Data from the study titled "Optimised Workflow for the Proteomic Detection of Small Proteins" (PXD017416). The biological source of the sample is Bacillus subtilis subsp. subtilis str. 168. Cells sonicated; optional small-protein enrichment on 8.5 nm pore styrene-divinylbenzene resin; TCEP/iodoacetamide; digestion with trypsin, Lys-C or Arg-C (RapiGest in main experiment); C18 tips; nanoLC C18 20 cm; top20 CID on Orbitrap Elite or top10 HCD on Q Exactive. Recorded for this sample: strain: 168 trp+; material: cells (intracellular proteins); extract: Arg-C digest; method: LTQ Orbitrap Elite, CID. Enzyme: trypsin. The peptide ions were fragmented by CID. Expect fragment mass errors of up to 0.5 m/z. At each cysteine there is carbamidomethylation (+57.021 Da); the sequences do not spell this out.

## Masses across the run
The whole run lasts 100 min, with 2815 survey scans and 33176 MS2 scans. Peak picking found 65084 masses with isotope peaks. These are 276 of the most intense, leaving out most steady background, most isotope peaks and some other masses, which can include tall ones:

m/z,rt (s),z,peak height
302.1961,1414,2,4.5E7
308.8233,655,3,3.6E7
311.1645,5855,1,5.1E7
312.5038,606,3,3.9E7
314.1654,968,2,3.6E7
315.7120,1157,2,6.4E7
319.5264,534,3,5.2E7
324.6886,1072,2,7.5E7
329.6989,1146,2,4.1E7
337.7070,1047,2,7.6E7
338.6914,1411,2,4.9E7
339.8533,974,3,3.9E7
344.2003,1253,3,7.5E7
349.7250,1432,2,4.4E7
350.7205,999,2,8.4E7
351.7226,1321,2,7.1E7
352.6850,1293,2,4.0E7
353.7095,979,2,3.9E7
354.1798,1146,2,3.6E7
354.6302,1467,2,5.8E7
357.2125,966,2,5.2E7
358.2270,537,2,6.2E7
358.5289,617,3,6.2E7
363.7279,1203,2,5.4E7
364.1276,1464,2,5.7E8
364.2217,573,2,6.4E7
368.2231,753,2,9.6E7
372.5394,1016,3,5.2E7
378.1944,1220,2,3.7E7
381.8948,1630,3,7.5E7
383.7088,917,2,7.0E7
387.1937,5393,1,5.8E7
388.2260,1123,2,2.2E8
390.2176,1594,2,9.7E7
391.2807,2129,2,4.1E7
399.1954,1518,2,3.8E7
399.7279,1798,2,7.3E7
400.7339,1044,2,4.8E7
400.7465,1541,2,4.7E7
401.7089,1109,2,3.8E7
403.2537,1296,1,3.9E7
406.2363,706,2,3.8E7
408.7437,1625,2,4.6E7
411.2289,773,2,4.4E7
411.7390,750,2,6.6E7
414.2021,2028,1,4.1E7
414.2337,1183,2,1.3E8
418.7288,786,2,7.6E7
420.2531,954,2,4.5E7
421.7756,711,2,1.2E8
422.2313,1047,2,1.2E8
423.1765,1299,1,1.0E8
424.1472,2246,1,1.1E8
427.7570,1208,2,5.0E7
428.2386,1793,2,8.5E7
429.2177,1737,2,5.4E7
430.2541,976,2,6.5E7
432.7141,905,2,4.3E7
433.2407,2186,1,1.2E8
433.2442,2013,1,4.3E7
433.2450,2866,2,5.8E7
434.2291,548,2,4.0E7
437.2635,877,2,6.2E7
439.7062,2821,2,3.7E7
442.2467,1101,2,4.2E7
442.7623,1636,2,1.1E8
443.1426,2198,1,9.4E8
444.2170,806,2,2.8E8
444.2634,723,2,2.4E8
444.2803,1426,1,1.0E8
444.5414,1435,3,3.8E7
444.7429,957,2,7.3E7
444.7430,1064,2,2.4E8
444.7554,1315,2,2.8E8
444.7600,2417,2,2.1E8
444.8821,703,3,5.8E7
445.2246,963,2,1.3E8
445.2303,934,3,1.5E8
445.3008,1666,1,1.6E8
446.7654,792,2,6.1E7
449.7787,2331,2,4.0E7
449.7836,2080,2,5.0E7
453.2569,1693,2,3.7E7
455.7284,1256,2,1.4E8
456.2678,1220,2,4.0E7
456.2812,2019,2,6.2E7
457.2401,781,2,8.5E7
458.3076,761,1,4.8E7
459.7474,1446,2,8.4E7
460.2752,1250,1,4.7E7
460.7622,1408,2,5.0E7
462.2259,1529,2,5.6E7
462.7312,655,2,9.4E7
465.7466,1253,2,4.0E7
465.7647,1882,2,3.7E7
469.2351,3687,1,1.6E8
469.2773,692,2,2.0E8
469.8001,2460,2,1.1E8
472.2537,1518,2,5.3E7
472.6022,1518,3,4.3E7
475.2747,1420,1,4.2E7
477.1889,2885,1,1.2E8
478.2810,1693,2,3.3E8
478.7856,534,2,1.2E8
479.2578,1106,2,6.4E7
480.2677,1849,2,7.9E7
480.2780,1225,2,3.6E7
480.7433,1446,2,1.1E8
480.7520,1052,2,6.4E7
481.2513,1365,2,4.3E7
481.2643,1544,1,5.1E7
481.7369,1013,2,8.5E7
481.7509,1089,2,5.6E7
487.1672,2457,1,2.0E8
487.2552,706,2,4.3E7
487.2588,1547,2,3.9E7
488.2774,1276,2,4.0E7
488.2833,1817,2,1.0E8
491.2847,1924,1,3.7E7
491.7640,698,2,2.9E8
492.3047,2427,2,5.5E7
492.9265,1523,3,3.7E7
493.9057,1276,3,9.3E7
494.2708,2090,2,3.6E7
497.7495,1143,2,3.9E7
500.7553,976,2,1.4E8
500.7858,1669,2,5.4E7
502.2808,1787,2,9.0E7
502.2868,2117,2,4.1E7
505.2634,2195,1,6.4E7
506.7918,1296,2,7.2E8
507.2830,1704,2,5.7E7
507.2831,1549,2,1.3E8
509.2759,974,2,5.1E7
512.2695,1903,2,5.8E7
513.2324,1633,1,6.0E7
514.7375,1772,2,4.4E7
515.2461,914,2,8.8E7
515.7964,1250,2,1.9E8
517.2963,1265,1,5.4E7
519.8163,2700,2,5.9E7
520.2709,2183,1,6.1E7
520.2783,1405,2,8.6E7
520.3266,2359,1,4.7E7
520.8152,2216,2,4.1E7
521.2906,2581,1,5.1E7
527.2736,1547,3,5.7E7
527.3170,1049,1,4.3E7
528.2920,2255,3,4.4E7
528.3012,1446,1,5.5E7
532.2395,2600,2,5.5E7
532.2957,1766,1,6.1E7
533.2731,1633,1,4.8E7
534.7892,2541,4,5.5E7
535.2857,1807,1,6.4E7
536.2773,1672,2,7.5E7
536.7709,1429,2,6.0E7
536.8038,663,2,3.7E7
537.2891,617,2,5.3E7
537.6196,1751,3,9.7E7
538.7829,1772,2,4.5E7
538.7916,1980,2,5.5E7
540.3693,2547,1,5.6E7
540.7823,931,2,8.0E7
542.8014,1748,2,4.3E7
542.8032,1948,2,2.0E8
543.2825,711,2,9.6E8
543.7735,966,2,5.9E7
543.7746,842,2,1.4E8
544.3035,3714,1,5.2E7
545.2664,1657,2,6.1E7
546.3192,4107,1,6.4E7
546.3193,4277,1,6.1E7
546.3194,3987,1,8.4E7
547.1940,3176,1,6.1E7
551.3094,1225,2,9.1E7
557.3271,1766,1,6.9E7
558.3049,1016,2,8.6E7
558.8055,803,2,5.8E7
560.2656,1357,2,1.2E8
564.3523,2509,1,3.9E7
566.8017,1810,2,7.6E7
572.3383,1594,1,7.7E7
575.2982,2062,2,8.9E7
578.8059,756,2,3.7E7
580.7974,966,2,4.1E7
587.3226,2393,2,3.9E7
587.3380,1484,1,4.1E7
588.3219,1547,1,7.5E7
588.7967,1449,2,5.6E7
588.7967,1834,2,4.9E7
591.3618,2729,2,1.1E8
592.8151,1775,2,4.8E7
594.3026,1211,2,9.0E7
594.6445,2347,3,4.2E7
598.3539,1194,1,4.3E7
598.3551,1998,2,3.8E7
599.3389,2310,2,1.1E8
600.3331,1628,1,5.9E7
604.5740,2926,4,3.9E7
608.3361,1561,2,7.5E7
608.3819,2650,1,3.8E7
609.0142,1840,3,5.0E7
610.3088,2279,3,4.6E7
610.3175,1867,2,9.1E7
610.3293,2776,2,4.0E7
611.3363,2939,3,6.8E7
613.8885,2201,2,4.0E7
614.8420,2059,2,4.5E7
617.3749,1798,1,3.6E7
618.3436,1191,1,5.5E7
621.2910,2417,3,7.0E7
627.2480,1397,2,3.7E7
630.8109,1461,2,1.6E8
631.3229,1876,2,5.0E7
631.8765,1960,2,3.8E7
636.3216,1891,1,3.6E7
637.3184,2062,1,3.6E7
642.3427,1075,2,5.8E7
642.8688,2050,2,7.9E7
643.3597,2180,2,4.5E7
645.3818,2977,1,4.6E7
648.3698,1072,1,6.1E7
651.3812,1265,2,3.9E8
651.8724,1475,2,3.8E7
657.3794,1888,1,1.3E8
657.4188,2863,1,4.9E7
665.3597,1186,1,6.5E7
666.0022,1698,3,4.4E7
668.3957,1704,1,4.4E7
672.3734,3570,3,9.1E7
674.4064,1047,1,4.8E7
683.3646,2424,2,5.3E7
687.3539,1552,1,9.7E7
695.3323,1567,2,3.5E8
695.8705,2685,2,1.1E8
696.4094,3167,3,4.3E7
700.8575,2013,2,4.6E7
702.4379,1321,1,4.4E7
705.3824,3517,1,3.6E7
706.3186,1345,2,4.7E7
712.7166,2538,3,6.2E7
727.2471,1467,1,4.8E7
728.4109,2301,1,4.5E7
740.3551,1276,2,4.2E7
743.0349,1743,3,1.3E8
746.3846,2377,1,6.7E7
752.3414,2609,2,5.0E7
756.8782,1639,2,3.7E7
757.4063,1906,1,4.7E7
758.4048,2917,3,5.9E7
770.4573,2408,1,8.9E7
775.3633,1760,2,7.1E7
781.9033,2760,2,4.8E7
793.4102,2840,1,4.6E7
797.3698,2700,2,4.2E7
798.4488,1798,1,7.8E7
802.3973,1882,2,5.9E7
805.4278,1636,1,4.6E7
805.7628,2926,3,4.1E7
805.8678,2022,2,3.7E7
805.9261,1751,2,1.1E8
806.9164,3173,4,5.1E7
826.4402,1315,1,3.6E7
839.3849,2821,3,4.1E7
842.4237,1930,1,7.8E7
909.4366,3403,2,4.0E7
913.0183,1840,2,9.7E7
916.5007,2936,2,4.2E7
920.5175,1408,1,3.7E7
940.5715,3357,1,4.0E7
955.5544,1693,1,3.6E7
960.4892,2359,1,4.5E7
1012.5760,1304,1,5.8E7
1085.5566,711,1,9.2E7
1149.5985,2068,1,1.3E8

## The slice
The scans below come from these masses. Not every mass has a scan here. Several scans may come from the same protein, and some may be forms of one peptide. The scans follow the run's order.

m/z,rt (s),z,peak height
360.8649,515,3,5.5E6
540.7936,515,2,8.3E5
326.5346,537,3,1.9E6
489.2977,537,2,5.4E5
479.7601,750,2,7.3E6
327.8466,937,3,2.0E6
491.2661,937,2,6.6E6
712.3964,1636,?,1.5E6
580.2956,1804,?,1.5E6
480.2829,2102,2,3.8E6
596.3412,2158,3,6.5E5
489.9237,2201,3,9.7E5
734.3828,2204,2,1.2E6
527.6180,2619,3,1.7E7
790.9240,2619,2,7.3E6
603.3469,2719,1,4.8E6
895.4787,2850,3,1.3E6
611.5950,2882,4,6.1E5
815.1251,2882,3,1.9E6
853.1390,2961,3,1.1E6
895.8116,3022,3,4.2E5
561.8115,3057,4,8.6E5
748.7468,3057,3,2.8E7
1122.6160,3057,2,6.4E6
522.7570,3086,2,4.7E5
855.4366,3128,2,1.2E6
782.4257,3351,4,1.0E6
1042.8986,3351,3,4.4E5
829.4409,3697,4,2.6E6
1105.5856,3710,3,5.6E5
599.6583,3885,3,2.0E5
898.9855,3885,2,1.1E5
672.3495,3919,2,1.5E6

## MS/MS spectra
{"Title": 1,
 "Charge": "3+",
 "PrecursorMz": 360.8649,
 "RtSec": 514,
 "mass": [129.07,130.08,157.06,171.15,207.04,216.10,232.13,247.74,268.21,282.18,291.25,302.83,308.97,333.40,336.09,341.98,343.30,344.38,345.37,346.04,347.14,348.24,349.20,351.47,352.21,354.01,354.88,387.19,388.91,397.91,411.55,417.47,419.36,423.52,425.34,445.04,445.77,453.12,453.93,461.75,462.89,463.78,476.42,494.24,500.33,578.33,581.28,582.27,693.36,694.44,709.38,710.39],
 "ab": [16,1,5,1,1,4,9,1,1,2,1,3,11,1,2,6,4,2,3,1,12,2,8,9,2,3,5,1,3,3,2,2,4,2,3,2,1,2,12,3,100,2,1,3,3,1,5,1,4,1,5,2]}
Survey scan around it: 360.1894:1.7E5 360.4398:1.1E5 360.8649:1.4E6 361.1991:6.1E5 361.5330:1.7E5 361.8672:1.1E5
Top candidate: GVSKKSFDGR
Confidence: 99%
Peak assignments: y2+ at 232.13, y3+ at 347.14, y4+ at 494.24, y5+ at 581.28, y6+ at 709.38, y7++ at 419.36, y8++ at 462.89, y8+++ at 308.97, b5+ at 500.33, b8++ at 425.34, a2+ at 129.07, a3+ at 216.10, b9++ or y8-H2O++ at 453.93, y5+ isotope at 582.27, y6+ isotope at 710.39

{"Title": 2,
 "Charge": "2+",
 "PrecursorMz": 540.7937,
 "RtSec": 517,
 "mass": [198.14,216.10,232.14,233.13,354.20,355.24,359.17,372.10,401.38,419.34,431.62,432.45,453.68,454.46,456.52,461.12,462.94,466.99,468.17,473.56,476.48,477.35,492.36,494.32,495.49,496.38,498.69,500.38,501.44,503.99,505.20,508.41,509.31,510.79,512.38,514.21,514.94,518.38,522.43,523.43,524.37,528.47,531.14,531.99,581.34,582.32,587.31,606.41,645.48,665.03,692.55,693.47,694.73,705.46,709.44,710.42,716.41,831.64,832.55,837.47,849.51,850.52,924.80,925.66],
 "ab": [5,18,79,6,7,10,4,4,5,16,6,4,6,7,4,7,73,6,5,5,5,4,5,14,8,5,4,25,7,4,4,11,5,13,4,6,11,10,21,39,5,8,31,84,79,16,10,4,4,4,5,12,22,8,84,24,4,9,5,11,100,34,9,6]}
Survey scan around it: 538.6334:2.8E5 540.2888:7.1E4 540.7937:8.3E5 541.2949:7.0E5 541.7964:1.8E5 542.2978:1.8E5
Same neutral mass as scan 1, in a different charge state and at about the same time. The peaks in common include scan 1's b5+, y2+, y4+, y5+, y6+, y7++ and y8++.
Top candidate: GVSKKSFDGR
Confidence: 99%
Peak assignments: y2+ at 232.14, y4+ at 494.32, y5+ at 581.34, y6+ at 709.44, y7+ at 837.47, y7++ at 419.34, y8++ at 462.94, y9++ at 512.38, b5+ at 500.38, b6+ at 587.31, b8+ at 849.51, b4-H2O+ at 354.20, b4-NH3+ at 355.24, b7-H2O+ at 716.41, a3+ at 216.10, prec-H2O++ at 531.99, b5+ isotope at 501.44, y5+ isotope at 582.32, y6+ isotope at 710.42, b8+ isotope at 850.52

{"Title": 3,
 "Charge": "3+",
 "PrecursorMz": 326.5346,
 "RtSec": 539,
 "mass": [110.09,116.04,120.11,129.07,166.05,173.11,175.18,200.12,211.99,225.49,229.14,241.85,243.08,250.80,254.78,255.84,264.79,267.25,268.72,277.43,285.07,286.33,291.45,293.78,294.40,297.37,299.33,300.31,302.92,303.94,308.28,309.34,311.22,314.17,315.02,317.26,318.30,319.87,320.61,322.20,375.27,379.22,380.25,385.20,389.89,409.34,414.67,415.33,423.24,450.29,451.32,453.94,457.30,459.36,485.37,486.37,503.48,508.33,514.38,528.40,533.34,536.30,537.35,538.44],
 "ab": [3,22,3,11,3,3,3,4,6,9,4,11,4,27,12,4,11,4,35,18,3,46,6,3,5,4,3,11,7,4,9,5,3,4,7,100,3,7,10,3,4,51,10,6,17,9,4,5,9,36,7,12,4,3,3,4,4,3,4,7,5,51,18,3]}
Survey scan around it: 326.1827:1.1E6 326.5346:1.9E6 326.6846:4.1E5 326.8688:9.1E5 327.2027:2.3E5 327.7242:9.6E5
Top candidate: AKKSIAGFR
Confidence: 99%
Peak assignments: y1+ at 175.18, y2+ at 322.20, y3+ at 379.22, y4+ at 450.29, y4++ at 225.49, y7++ at 389.89, y8++ at 453.94, b2+ at 200.12, b4+ at 415.33, b5+ at 528.40, b5++ at 264.79, b8+++ at 268.72, b6++ or a3+ at 300.31, imm. F at 120.11, y3+ isotope at 380.25, y4+ isotope at 451.32

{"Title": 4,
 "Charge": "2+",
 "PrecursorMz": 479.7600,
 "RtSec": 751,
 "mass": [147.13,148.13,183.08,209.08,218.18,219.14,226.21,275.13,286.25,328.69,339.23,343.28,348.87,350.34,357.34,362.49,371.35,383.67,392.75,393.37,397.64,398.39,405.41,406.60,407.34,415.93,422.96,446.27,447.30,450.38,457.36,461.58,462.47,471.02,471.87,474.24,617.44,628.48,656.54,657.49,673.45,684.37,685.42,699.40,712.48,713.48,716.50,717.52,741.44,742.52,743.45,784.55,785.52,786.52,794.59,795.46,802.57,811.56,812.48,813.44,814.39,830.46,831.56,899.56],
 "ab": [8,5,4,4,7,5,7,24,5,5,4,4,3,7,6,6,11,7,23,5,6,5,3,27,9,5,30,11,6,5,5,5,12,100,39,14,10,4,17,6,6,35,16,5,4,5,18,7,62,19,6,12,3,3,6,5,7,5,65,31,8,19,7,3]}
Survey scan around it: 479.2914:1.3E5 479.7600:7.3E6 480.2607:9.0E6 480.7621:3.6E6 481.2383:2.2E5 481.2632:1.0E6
Top candidate: REGMPIGAK
Confidence: 99%
Peak assignments: y1+ at 147.13, y2+ at 218.18, y3+ at 275.13, y7+ at 673.45, y8+ at 802.57, b2+ at 286.25, b3+ at 343.28, b4+ at 474.24, b6+ at 684.37, b7+ at 741.44, b8+ at 812.48, y8-H2O++ at 392.75, a4+ at 446.27, b7++ or y4-NH3+ at 371.35, prec-H2O++ at 471.02, b6+ isotope at 685.42, b7+ isotope at 742.52, b8+ isotope at 813.44

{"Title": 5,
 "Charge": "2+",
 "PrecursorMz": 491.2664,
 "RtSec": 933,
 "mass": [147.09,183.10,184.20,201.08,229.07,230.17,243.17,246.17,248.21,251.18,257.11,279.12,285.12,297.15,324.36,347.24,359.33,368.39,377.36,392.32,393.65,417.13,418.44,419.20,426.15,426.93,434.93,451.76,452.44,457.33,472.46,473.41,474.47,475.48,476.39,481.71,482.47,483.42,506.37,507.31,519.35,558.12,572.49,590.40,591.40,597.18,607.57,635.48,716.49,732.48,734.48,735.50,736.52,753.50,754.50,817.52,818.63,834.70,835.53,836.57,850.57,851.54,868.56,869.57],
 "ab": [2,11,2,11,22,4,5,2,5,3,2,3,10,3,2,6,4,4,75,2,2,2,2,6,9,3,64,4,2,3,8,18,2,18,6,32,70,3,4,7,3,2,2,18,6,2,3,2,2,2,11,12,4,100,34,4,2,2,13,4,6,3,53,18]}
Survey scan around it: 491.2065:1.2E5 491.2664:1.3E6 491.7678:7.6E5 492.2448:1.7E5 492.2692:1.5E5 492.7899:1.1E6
Top candidate: IDYDKVTK
Confidence: 99%
Peak assignments: y1+ at 147.09, y2+ at 248.21, y3+ at 347.24, y4+ at 475.48, y5+ at 590.40, y6+ at 753.50, y6++ at 377.36, y7+ at 868.56, y7++ at 434.93, b2+ at 229.07, b3+ at 392.32, b4+ at 507.31, b5+ at 635.48, b6+ at 734.48, b7+ at 835.53, y4-H2O+ at 457.33, y5-H2O+ at 572.49, y6-H2O+ at 735.50, y7-H2O+ at 850.57, b6-H2O+ at 716.49, b7-H2O+ at 817.52, a2+ at 201.08, prec-H2O++ at 482.47, y4+ isotope at 476.39, y5+ isotope at 591.40, y6+ isotope at 754.50, b7-H2O+ isotope at 818.63, b7+ isotope at 836.57, y7+ isotope at 869.57

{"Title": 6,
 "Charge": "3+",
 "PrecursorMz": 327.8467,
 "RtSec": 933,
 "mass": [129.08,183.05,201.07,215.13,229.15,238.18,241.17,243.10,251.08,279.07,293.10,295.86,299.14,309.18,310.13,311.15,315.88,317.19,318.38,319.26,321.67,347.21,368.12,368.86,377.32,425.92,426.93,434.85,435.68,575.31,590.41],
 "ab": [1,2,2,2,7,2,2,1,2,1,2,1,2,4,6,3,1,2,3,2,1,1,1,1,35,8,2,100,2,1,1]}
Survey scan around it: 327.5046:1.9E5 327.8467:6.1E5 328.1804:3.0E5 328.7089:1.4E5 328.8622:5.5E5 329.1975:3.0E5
The same neutral mass as scan 5, at another charge and at about the same time. Shared peaks include that scan's b2+, y6++ and y7++.
Top candidate: IDYDKVTK
Confidence: 99%
Peak assignments: y6++ at 377.32, y7++ at 434.85, b2+ at 229.15, b5++ at 318.38, y7-H2O++ at 425.92, b5-H2O++ at 309.18, a2+ at 201.07

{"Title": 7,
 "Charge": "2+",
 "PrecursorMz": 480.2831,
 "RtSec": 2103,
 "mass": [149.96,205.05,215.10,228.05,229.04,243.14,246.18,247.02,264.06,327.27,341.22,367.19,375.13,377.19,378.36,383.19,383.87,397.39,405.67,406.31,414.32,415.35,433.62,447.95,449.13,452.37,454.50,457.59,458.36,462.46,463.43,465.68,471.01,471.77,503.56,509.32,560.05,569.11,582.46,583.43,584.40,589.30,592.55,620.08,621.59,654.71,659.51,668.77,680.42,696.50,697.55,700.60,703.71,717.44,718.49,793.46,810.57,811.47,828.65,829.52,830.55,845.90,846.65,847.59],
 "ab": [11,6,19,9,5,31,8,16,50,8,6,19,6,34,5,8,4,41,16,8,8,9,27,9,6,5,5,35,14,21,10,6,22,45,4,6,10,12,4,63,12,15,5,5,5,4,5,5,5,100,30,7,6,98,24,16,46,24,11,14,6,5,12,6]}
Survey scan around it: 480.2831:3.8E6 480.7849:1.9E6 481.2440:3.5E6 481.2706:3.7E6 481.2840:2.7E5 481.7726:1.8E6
Top candidate: IEKIVINM
Confidence: 99%
Peak assignments: y1+ at 149.96, y2+ at 264.06, y3+ at 377.19, y5+ at 589.30, y6+ at 717.44, b2+ at 243.14, b5+ at 583.43, b6+ at 696.50, b7+ at 810.57, y2-H2O+ at 246.18, y2-NH3+ at 247.02, b7-NH3+ at 793.46, a2+ at 215.10, prec-H2O++ at 471.77, y3+ isotope at 378.36, b5+ isotope at 584.40, b6+ isotope at 697.55, y6+ isotope at 718.49, b7+ isotope at 811.47

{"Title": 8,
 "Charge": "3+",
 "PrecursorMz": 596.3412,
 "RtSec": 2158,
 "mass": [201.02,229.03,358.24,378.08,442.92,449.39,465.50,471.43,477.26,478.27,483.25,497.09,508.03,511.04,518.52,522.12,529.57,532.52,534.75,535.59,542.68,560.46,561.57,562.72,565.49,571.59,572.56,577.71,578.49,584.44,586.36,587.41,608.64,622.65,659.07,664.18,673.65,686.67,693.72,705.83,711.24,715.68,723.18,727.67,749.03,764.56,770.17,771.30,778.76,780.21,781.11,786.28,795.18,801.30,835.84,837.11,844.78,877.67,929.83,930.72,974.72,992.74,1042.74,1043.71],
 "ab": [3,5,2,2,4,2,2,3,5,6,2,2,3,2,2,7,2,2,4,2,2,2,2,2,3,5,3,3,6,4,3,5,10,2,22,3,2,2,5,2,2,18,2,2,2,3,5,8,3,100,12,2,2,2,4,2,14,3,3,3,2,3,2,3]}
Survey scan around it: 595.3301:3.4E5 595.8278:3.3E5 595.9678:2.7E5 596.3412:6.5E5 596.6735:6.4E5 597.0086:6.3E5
Top candidate: VEELTFIAGQKPVVTR
Confidence: 99%
Peak assignments: y8++ at 442.92, y9++ at 478.27, y12++ at 659.07, y13++ at 715.68, y14++ at 780.21, y15++ at 844.78, b2+ at 229.03, y11++ or b11++ at 608.64

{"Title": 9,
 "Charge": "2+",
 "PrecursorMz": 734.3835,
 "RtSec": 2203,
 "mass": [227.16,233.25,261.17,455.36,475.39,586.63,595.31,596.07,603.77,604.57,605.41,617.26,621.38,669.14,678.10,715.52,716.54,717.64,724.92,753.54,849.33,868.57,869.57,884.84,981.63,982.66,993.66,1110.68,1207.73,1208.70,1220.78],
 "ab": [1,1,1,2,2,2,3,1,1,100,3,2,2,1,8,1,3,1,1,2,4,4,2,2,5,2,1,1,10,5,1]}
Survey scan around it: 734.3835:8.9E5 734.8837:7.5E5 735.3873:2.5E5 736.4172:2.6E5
Compared with scan 5, this peptide measures about 486.23 Da heavier. Shared peaks include scan 5's y4+, y6+ and y7+. Moved by the same mass, divided by the ion's charge: that scan's y7++ to 678.10 (y11++ here).
Top candidate: IFPEIDYDKVTK
Confidence: 99%
Peak assignments: y4+ at 475.39, y6+ at 753.54, y7+ at 868.57, y8+ at 981.63, y10+ at 1207.73, y10++ at 604.57, y11++ at 678.10, y10-H2O++ at 595.31, a2+ at 233.25, y7+ isotope at 869.57, y8+ isotope at 982.66, y10+ isotope at 1208.70

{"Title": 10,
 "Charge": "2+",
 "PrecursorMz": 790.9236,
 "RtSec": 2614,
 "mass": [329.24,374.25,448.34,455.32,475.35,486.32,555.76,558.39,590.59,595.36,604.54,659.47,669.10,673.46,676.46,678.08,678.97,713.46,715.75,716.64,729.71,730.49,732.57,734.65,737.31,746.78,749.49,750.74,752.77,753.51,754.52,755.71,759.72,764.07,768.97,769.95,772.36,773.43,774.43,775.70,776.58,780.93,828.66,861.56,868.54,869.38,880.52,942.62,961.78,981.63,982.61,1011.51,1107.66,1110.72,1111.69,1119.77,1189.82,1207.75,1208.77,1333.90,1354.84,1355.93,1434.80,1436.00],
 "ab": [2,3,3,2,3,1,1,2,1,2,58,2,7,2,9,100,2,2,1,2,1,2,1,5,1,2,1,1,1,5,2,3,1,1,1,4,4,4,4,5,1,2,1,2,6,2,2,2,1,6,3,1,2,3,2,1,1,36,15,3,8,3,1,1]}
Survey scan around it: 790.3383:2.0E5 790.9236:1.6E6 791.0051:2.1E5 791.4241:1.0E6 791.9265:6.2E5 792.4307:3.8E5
Relative to scan 9, this peptide measures about 113.08 Da heavier. The peaks in common include scan 9's y4+, y6+, y7+, y8+, y10+, y10++ and y11++.
Top candidate: LIFPEIDYDKVTK
Confidence: 99%
Peak assignments: y4+ at 475.35, y6+ at 753.51, y7+ at 868.54, y8+ at 981.63, y9+ at 1110.72, y10+ at 1207.75, y10++ at 604.54, y11+ at 1354.84, y11++ at 678.08, y12++ at 734.65, b3+ at 374.25, b11+ at 1333.90, y11-H2O++ at 669.10, y6+ isotope at 754.52, y7+ isotope at 869.38, y8+ isotope at 982.61, y9+ isotope at 1111.69, y10+ isotope at 1208.77, y11+ isotope at 1355.93

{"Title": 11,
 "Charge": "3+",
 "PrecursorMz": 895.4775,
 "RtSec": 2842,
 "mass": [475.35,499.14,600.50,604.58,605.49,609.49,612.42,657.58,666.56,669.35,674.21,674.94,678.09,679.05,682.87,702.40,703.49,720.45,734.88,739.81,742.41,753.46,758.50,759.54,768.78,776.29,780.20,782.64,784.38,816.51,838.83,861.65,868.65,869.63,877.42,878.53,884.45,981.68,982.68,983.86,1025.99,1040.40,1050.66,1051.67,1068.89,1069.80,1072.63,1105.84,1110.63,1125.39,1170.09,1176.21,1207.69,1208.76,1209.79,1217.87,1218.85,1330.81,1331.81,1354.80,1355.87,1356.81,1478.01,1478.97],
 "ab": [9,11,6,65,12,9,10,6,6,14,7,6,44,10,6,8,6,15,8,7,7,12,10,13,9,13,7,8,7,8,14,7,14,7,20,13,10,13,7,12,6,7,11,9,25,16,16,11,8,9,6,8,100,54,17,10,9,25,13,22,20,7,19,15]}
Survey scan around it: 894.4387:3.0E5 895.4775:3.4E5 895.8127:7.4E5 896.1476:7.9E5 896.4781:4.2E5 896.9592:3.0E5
Against scan 10, the neutral mass is about 1103.58 Da heavier. Shared peaks include scan 10's y7+, y8+, y9+, y10+, y10++, y11+, y11++ and y12++. Moved by the same mass: scan 10's b3+ to 1478.01 (b13+ here).
Top candidate: GNYTLGIKEQLIFPEIDYDKVTK
Confidence: 99%
Peak assignments: y4+ at 475.35, y6+ at 753.46, y7+ at 868.65, y8+ at 981.68, y9+ at 1110.63, y10+ at 1207.69, y10++ at 604.58, y11+ at 1354.80, y11++ at 678.09, y12++ at 734.88, y16++ at 983.86, y17++ at 1040.40, y18++ at 1068.89, y19++ at 1125.39, y20+++ at 784.38, y21+++ at 838.83, b11+ at 1217.87, b11++ at 609.49, b12+ at 1330.81, b13+ at 1478.01, b13++ at 739.81, b19++ at 1105.84, b20++ at 1170.09, b7-NH3+ at 702.40, b11-H2O++ at 600.50, y7+ isotope at 869.63, y8+ isotope at 982.68, y10+ isotope at 1208.76, b11+ isotope at 1218.85, b12+ isotope at 1331.81, y11+ isotope at 1355.87, b13+ isotope at 1478.97

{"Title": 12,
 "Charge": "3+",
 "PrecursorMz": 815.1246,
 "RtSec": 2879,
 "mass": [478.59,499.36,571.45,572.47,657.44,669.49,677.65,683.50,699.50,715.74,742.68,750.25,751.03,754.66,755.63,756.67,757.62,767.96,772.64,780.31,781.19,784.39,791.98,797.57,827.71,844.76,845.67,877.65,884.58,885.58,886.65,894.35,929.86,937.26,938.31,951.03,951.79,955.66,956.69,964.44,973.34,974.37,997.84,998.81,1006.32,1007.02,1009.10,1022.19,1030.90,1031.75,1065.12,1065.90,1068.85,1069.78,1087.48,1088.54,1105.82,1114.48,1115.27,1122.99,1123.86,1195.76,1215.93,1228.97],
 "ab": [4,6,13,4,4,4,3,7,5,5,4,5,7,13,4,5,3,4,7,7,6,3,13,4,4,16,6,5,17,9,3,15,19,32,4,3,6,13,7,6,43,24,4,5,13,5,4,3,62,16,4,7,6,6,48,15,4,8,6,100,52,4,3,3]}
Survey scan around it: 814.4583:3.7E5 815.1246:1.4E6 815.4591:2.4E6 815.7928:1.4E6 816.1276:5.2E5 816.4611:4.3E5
Top candidate: AKAIDSAVEELTFIAGQKPVVTR
Confidence: 99%
Peak assignments: y5+ at 571.45, y6+ at 699.50, y7+ at 827.71, y8+ at 884.58, y9+ at 955.66, y10+ at 1068.85, y11+ at 1215.93, y13++ at 715.74, y15++ at 844.76, y16++ at 894.35, y17++ at 929.86, y18++ at 973.34, y19++ at 1030.90, y20++ at 1087.48, y21++ at 1122.99, b5+ at 499.36, b7+ at 657.44, b18++ at 937.26, y5+ isotope at 572.47, y9+ isotope at 956.69

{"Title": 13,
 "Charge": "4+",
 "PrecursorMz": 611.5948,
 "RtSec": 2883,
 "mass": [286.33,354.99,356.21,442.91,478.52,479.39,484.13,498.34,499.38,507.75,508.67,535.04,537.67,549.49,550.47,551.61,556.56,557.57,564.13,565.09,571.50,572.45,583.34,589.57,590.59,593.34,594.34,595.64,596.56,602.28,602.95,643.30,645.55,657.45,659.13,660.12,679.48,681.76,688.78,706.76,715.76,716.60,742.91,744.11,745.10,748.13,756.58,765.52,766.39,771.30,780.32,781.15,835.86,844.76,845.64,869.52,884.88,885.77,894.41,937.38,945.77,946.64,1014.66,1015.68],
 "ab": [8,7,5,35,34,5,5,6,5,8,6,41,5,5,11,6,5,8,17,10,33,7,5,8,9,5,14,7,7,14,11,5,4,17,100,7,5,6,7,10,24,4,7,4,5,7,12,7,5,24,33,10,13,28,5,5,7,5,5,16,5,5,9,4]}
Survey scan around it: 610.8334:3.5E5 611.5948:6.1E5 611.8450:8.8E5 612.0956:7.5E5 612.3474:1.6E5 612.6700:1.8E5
Same neutral mass as scan 12, at another charge and at about the same time. Shared peaks include scan 12's b7+, b18++, y5+, y13++ and y15++.
Top candidate: AKAIDSAVEELTFIAGQKPVVTR
Confidence: 90%
Peak assignments: y5+ at 571.50, y5++ at 286.33, y8++ at 442.91, y9++ at 478.52, y10++ at 535.04, y12++ at 659.13, y13++ at 715.76, y14++ at 780.32, y15++ at 844.76, b7+ at 657.45, b8+ at 756.58, b10+ at 1014.66, b14++ at 745.10, b18++ at 937.38, y13-H2O++ at 706.76, y5+ isotope at 572.45, b10+ isotope at 1015.68

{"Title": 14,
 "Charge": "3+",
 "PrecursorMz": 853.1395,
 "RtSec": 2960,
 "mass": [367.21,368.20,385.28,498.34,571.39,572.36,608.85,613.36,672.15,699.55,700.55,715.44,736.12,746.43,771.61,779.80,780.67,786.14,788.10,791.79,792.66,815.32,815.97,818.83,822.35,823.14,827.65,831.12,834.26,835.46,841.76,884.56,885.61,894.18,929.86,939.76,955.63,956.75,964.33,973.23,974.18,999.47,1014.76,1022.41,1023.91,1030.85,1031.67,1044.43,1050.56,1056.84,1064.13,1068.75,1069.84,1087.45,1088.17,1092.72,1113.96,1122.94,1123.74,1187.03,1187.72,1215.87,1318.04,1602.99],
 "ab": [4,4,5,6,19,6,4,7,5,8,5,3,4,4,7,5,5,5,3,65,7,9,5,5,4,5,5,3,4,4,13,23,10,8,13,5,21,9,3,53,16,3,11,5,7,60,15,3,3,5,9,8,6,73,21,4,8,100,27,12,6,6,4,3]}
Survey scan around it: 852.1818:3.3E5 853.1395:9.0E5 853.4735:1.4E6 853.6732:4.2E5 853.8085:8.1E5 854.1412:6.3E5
Against scan 12, this peptide measures about 114.04 Da heavier. Shared peaks include scan 12's y10+, y11+, y13++, y16++, y18++, y19++, y20++ and y21++. Moved by the same mass: scan 12's b5+ to 613.36 (b6+ here).
Top candidate: NAKAIDSAVEELTFIAGQKPVVTR
Confidence: 99%
Peak assignments: y5+ at 571.39, y6+ at 699.55, y7+ at 827.65, y8+ at 884.56, y9+ at 955.63, y10+ at 1068.75, y11+ at 1215.87, y13++ at 715.44, y16++ at 894.18, y18++ at 973.23, y19++ at 1030.85, y20++ at 1087.45, y21++ at 1122.94, y22++ at 1187.03, y22+++ at 791.79, y23+++ at 815.32, b4+ at 385.28, b5+ at 498.34, b6+ at 613.36, b10+ at 999.47, b15+ at 1602.99, y21-H2O++ at 1113.96, b4-H2O+ at 367.21, y17++ or b18++ at 929.86, y5+ isotope at 572.36, y8+ isotope at 885.61, y9+ isotope at 956.75, y10+ isotope at 1069.84

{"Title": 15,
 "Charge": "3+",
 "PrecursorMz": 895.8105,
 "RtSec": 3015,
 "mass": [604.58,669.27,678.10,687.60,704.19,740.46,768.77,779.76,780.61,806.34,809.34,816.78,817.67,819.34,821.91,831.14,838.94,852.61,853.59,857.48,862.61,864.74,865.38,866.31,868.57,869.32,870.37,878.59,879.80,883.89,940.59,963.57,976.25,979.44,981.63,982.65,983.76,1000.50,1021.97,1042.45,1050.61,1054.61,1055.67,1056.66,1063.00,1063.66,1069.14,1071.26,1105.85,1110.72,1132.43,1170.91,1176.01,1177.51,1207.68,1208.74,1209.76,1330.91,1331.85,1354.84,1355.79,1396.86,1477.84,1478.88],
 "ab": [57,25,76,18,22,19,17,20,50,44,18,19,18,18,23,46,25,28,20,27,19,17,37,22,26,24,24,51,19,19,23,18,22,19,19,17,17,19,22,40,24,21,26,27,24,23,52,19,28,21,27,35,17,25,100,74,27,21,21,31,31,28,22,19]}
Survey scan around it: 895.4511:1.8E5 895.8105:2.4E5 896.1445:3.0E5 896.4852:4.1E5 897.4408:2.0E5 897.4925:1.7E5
Top candidate: GNYTLGIKEQLIFPEIDYDKVTK selected as M+1
Confidence: 45%
Alternative assignments: GNYTLGIKEQ[Deamidated]LIFPEIDYDKVTK, probability 40%; anything else, probability 15%
Peak assignments (top candidate): y7+ at 868.57, y8+ at 981.63, y9+ at 1110.72, y10+ at 1207.68, y10++ at 604.58, y11+ at 1354.84, y11++ at 678.10, y16++ at 983.76, y20++ at 1176.01, b12+ at 1330.91, b13+ at 1477.84, b15++ at 852.61, b19++ at 1105.85, y8-H2O+ at 963.57, y10+ isotope at 1208.74, b12+ isotope at 1331.85, y11+ isotope at 1355.79, b13+ isotope at 1478.88

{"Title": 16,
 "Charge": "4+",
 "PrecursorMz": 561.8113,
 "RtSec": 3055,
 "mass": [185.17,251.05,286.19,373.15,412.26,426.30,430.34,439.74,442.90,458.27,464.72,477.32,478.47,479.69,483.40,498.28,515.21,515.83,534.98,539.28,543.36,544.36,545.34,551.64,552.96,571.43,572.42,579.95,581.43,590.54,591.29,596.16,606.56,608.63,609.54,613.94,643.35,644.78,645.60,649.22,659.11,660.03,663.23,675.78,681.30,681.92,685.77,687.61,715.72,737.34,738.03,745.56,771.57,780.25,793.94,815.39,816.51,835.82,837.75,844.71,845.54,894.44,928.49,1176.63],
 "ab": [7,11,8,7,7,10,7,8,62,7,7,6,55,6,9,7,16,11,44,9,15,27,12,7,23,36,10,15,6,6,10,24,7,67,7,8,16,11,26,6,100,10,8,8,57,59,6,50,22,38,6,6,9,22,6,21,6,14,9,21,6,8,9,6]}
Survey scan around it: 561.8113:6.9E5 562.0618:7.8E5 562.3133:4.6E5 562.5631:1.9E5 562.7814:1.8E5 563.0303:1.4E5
Relative to scan 13, the neutral mass is about 199.13 Da lighter. The peaks in common include scan 13's y5++, y8++, y9++, y10++, y12++, y13++, y14++ and y15++. Shifted by that mass, divided by the ion's charge: that scan's b7+ to 458.27 (b5+ here), b10+ to 815.39 (b8+ here), b14++ to 645.60 (b12++ here), b18++ to 837.75 (b16++ here).
Top candidate: AIDSAVEELTFIAGQKPVVTR
Confidence: 99%
Peak assignments: y5+ at 571.43, y5++ at 286.19, y8++ at 442.90, y9++ at 478.47, y10++ at 534.98, y11++ at 608.63, y12++ at 659.11, y12+++ at 439.74, y13++ at 715.72, y14++ at 780.25, y15++ at 844.71, y18+++ at 649.22, y19+++ at 687.61, b2+ at 185.17, b5+ at 458.27, b8+ at 815.39, b9+ at 928.49, b10++ at 515.21, b11+ at 1176.63, b12++ at 645.60, b13++ at 681.30, b16++ at 837.75, b6-H2O+ at 539.28, b11-H2O++ at 579.95, y5+ isotope at 572.42, b8+ isotope at 816.51

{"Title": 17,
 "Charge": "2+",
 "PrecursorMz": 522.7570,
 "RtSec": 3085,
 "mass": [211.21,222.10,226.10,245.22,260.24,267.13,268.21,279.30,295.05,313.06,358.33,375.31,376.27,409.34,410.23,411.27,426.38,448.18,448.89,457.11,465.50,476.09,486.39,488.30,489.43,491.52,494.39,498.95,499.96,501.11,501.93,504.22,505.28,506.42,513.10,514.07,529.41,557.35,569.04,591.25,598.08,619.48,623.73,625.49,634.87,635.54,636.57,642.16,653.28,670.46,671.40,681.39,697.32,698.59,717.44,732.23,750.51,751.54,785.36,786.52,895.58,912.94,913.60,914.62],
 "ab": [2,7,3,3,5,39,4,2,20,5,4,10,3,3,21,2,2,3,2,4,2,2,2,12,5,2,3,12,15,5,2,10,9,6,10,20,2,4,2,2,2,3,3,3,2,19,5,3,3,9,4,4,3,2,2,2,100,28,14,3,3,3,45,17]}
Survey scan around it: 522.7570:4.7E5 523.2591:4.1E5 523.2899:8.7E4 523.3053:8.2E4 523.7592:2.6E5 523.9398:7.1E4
Top candidate: MYDFLDKL
Confidence: 99%
Peak assignments: y2+ at 260.24, y3+ at 375.31, y4+ at 488.30, y5+ at 635.54, y6+ at 750.51, y7+ at 913.60, b2+ at 295.05, b3+ at 410.23, b4+ at 557.35, b5+ at 670.46, b6+ at 785.36, y3-NH3+ at 358.33, a2+ at 267.13, prec-H2O++ at 514.07, y3+ isotope at 376.27, b3+ isotope at 411.27, y4+ isotope at 489.43, y5+ isotope at 636.57, b5+ isotope at 671.40, y6+ isotope at 751.54, b6+ isotope at 786.52, y7+ isotope at 914.62

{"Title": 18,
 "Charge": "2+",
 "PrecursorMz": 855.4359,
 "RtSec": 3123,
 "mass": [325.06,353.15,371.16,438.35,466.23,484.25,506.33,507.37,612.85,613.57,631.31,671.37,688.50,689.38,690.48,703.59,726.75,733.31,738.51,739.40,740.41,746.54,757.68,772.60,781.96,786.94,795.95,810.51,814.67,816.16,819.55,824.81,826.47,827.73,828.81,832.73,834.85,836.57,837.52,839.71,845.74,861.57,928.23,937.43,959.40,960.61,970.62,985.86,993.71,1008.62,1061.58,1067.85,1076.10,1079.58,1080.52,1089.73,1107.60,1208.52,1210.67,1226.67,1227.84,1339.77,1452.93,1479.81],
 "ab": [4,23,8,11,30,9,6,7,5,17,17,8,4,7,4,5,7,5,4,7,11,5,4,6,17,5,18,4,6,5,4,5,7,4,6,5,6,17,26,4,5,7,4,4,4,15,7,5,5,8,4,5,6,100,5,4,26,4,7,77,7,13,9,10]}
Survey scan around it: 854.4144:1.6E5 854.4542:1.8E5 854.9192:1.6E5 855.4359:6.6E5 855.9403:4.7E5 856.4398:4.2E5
Top candidate: EQLIFPEIDYDKVT
Confidence: 99%
Peak assignments: y6+ at 740.41, y9+ at 1079.58, y10+ at 1226.67, y11+ at 1339.77, y12+ at 1452.93, b3+ at 371.16, b4+ at 484.25, b5+ at 631.31, b8+ at 970.62, b13++ at 795.95, y9-H2O+ at 1061.58, y13-H2O++ at 781.96, b3-H2O+ at 353.15, b4-H2O+ at 466.23, y9+ isotope at 1080.52, y10+ isotope at 1227.84

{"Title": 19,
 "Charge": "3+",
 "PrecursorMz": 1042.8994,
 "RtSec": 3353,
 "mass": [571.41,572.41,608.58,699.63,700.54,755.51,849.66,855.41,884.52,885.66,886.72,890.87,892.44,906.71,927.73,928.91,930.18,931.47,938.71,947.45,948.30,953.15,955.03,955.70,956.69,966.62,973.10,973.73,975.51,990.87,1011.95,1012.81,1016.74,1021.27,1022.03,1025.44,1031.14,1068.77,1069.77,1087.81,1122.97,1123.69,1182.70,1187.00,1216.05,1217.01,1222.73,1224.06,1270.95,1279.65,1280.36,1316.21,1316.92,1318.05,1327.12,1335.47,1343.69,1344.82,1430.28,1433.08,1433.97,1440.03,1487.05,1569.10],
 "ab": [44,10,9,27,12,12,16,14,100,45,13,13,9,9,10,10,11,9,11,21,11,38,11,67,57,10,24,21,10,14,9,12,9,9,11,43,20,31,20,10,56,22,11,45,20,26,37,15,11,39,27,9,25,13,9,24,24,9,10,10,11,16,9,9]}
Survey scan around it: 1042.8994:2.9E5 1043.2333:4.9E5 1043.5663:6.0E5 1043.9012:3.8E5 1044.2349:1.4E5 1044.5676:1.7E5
Relative to scan 14, the neutral mass is about 569.28 Da heavier. Shared peaks include scan 14's y5+, y6+, y8+, y9+, y10+, y18++, y21++ and y22++. Shifted by that mass: scan 14's b6+ to 1182.70 (b12+ here), b10+ to 1569.10 (b16+ here).
Top candidate: VGDAVQNAKAIDSAVEELTFIAGQKPVVTR
Confidence: 99%
Peak assignments: y5+ at 571.41, y6+ at 699.63, y8+ at 884.52, y9+ at 955.70, y10+ at 1068.77, y11++ at 608.58, y12+ at 1316.92, y18++ at 973.10, y21++ at 1122.97, y22++ at 1187.00, y24++ at 1279.65, y25++ at 1343.69, b8+ at 755.51, b12+ at 1182.70, b15+ at 1440.03, b16+ at 1569.10, b17++ at 849.66, y9-NH3+ at 938.71, b20-H2O++ at 1021.27, y5+ isotope at 572.41, y6+ isotope at 700.54, y8+ isotope at 885.66, y10+ isotope at 1069.77, y12+ isotope at 1318.05

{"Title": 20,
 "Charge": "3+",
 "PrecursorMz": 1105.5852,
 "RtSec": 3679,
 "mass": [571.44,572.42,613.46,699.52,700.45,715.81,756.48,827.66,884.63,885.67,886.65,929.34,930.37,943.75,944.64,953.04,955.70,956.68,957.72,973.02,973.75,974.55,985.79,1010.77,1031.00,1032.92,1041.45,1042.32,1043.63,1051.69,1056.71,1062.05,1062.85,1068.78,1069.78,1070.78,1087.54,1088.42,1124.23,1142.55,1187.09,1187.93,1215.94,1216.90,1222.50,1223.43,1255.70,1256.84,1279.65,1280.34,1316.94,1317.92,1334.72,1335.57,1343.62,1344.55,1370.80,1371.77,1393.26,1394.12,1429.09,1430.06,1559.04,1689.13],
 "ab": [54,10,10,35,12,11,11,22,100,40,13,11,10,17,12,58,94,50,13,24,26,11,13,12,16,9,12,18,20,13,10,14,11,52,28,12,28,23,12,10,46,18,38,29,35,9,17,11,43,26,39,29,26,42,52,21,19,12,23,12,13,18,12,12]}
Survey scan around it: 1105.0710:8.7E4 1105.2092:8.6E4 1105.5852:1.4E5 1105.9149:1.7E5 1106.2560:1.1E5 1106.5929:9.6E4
Relative to scan 19, this peptide measures about 188.06 Da heavier. The peaks in common include that scan's y8+, y9+, y10+, y12+, y18++, y22++, y24++ and y25++. Shifted by that mass, divided by the ion's charge: that scan's b12+ to 1370.80 (b14+ here), b17++ to 943.75 (b19++ here).
Top candidate: MGVGDAVQNAKAIDSAVEELTFIAGQKPVVTR
Confidence: 99%
Peak assignments: y5+ at 571.44, y6+ at 699.52, y7+ at 827.66, y8+ at 884.63, y9+ at 955.70, y10+ at 1068.78, y11+ at 1215.94, y12+ at 1316.94, y13+ at 1430.06, y14+ at 1559.04, y18++ at 973.02, y19++ at 1031.00, y20++ at 1087.54, y22++ at 1187.09, y23++ at 1222.50, y24++ at 1279.65, y25++ at 1343.62, y26++ at 1393.26, y31+++ at 1062.05, b12+ at 1142.55, b13+ at 1255.70, b14+ at 1370.80, b19++ at 943.75, b22++ at 1124.23, y5+ isotope at 572.42, y6+ isotope at 700.45, y8+ isotope at 885.67, y9+ isotope at 956.68, y10+ isotope at 1069.78, y11+ isotope at 1216.90, b13+ isotope at 1256.84, y12+ isotope at 1317.92, b14+ isotope at 1371.77

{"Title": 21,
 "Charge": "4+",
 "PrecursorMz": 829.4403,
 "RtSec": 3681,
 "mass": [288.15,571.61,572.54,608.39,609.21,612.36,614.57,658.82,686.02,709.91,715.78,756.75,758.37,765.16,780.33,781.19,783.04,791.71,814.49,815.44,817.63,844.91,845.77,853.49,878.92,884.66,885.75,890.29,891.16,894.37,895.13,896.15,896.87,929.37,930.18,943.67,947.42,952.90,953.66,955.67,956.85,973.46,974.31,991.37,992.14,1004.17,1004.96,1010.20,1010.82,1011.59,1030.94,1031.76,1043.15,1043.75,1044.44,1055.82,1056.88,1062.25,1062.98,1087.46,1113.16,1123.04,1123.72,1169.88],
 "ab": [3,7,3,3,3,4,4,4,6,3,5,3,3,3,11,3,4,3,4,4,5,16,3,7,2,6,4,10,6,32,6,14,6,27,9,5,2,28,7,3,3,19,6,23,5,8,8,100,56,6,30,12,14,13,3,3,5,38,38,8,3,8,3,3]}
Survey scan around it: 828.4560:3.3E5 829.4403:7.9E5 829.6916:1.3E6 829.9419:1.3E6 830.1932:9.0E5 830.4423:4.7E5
The same neutral mass as scan 20, in a different charge state and at about the same time. Shared peaks include scan 20's y8+, y9+, y18++, y19++ and y31+++.
Top candidate: MGVGDAVQNAKAIDSAVEELTFIAGQKPVVTR
Confidence: 99%
Peak assignments: y8+ at 884.66, y9+ at 955.67, y14++ at 780.33, y15++ at 844.91, y16++ at 894.37, y18++ at 973.46, y19++ at 1030.94, y25+++ at 896.15, y27+++ at 952.90, y29+++ at 1010.20, y30+++ at 1043.15, y31+++ at 1062.25, b3+ at 288.15, b8+ at 758.37, b17++ at 814.49, b18++ at 878.92, b7-H2O+ at 612.36, y8+ isotope at 885.75

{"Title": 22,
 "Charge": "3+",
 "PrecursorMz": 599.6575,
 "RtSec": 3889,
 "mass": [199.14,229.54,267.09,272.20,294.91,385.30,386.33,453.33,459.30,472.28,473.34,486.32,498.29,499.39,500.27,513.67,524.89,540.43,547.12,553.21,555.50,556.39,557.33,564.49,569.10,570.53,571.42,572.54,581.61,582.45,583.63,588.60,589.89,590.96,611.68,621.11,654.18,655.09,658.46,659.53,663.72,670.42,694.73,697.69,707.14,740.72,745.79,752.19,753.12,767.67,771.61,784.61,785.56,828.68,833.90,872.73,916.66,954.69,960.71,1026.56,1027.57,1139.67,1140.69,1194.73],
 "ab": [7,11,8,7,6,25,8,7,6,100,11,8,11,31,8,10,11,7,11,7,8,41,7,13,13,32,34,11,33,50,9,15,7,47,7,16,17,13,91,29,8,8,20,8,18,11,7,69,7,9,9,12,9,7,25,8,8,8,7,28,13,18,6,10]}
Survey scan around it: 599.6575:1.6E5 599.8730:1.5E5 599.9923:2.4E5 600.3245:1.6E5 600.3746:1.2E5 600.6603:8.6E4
Top candidate: MYDFLDKLISVSLPR
Confidence: 99%
Peak assignments: y2+ at 272.20, y3+ at 385.30, y4+ at 472.28, y5+ at 571.42, y6+ at 658.46, y7+ at 771.61, y10++ at 564.49, y11++ at 621.11, y12++ at 694.73, y13++ at 752.19, y14++ at 833.90, y14+++ at 556.39, b5+ at 670.42, b8+ at 1026.56, b8++ at 513.67, b9+ at 1139.67, b9++ at 570.53, b12++ at 707.14, y10-H2O++ at 555.50, a2+ at 267.09, y4+ isotope at 473.34, y5+ isotope at 572.54, y6+ isotope at 659.53, b8+ isotope at 1027.57, b9+ isotope at 1140.69

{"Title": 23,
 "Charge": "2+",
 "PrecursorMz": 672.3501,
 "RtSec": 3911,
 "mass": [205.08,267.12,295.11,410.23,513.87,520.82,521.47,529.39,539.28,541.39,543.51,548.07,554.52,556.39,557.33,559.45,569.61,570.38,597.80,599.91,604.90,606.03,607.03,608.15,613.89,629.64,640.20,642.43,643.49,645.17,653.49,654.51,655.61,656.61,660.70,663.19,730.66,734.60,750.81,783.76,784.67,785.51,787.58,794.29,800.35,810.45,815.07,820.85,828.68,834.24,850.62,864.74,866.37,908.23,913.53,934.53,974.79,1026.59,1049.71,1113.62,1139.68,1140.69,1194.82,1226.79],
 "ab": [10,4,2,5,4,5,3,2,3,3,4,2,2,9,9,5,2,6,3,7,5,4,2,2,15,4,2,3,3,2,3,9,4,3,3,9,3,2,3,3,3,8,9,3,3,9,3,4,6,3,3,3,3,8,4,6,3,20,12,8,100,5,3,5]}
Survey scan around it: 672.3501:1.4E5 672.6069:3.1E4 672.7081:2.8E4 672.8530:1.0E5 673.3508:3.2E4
Relative to scan 17, this peptide measures about 299.19 Da heavier. Shared peaks include scan 17's b2+, b3+, b4+ and b6+. Shifted by that mass: scan 17's y2+ to 559.45 (y5+ here), y4+ to 787.58 (y7+ here), y6+ to 1049.71 (y9+ here).
Top candidate: MYDFLDKLISV
Confidence: 99%
Peak assignments: y2+ at 205.08, y5+ at 559.45, y7+ at 787.58, y9+ at 1049.71, b2+ at 295.11, b3+ at 410.23, b4+ at 557.33, b6+ at 785.51, b7+ at 913.53, b8+ at 1026.59, b9+ at 1139.68, b10+ at 1226.79, b10++ at 613.89, y5-H2O+ at 541.39, y10-H2O+ at 1194.82, b4-H2O+ at 539.28, a2+ at 267.12, a4+ at 529.39, a5+ at 642.43, prec-H2O++ at 663.19, b9+ isotope at 1140.69

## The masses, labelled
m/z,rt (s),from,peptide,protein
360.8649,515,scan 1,GVSKKSFDGR,rplE
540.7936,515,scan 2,GVSKKSFDGR,rplE
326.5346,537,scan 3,AKKSIAGFR,rplE
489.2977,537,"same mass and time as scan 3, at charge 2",AKKSIAGFR,rplE
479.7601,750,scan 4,REGMPIGAK,rplE
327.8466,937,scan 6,IDYDKVTK,rplE
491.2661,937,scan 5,IDYDKVTK,rplE
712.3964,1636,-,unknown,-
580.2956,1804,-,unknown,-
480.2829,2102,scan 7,IEKIVINM,rplE
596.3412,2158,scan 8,VEELTFIAGQKPVVTR,rplE
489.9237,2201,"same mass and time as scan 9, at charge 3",IFPEIDYDKVTK,rplE
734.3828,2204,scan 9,IFPEIDYDKVTK,rplE
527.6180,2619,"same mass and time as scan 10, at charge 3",LIFPEIDYDKVTK,rplE
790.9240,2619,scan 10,LIFPEIDYDKVTK,rplE
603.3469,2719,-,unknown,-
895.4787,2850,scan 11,GNYTLGIKEQLIFPEIDYDKVTK,rplE
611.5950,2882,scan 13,AKAIDSAVEELTFIAGQKPVVTR,rplE
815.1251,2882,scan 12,AKAIDSAVEELTFIAGQKPVVTR,rplE
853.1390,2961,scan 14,NAKAIDSAVEELTFIAGQKPVVTR,rplE
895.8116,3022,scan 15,GNYTLGIKEQLIFPEIDYDKVTK selected as M+1 (only a guess),"rplE, if the peptide is right"
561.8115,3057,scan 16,AIDSAVEELTFIAGQKPVVTR,rplE
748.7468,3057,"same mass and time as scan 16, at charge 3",AIDSAVEELTFIAGQKPVVTR,rplE
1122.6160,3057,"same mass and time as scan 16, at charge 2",AIDSAVEELTFIAGQKPVVTR,rplE
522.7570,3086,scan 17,MYDFLDKL,rplE
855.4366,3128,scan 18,EQLIFPEIDYDKVT,rplE
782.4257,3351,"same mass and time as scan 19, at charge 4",VGDAVQNAKAIDSAVEELTFIAGQKPVVTR,rplE
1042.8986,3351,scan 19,VGDAVQNAKAIDSAVEELTFIAGQKPVVTR,rplE
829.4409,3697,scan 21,MGVGDAVQNAKAIDSAVEELTFIAGQKPVVTR,rplE
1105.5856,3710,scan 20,MGVGDAVQNAKAIDSAVEELTFIAGQKPVVTR,rplE
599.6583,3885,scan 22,MYDFLDKLISVSLPR,rplE
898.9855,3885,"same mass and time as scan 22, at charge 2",MYDFLDKLISVSLPR,rplE
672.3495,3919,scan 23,MYDFLDKLISV,rplE

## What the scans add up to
- Scans 1, 2, 3, 4, 5, 6, 7, 8, 9, 10, 11, 12, 13, 14, 16, 17, 18, 19, 20, 21, 22 and 23: 18 peptides of Large ribosomal subunit protein uL5 (rplE, P12877). These scans cover residues 31-78, 80-88, 96-110 and 116-148 of its 179 residues. Scan 15 may belong here too.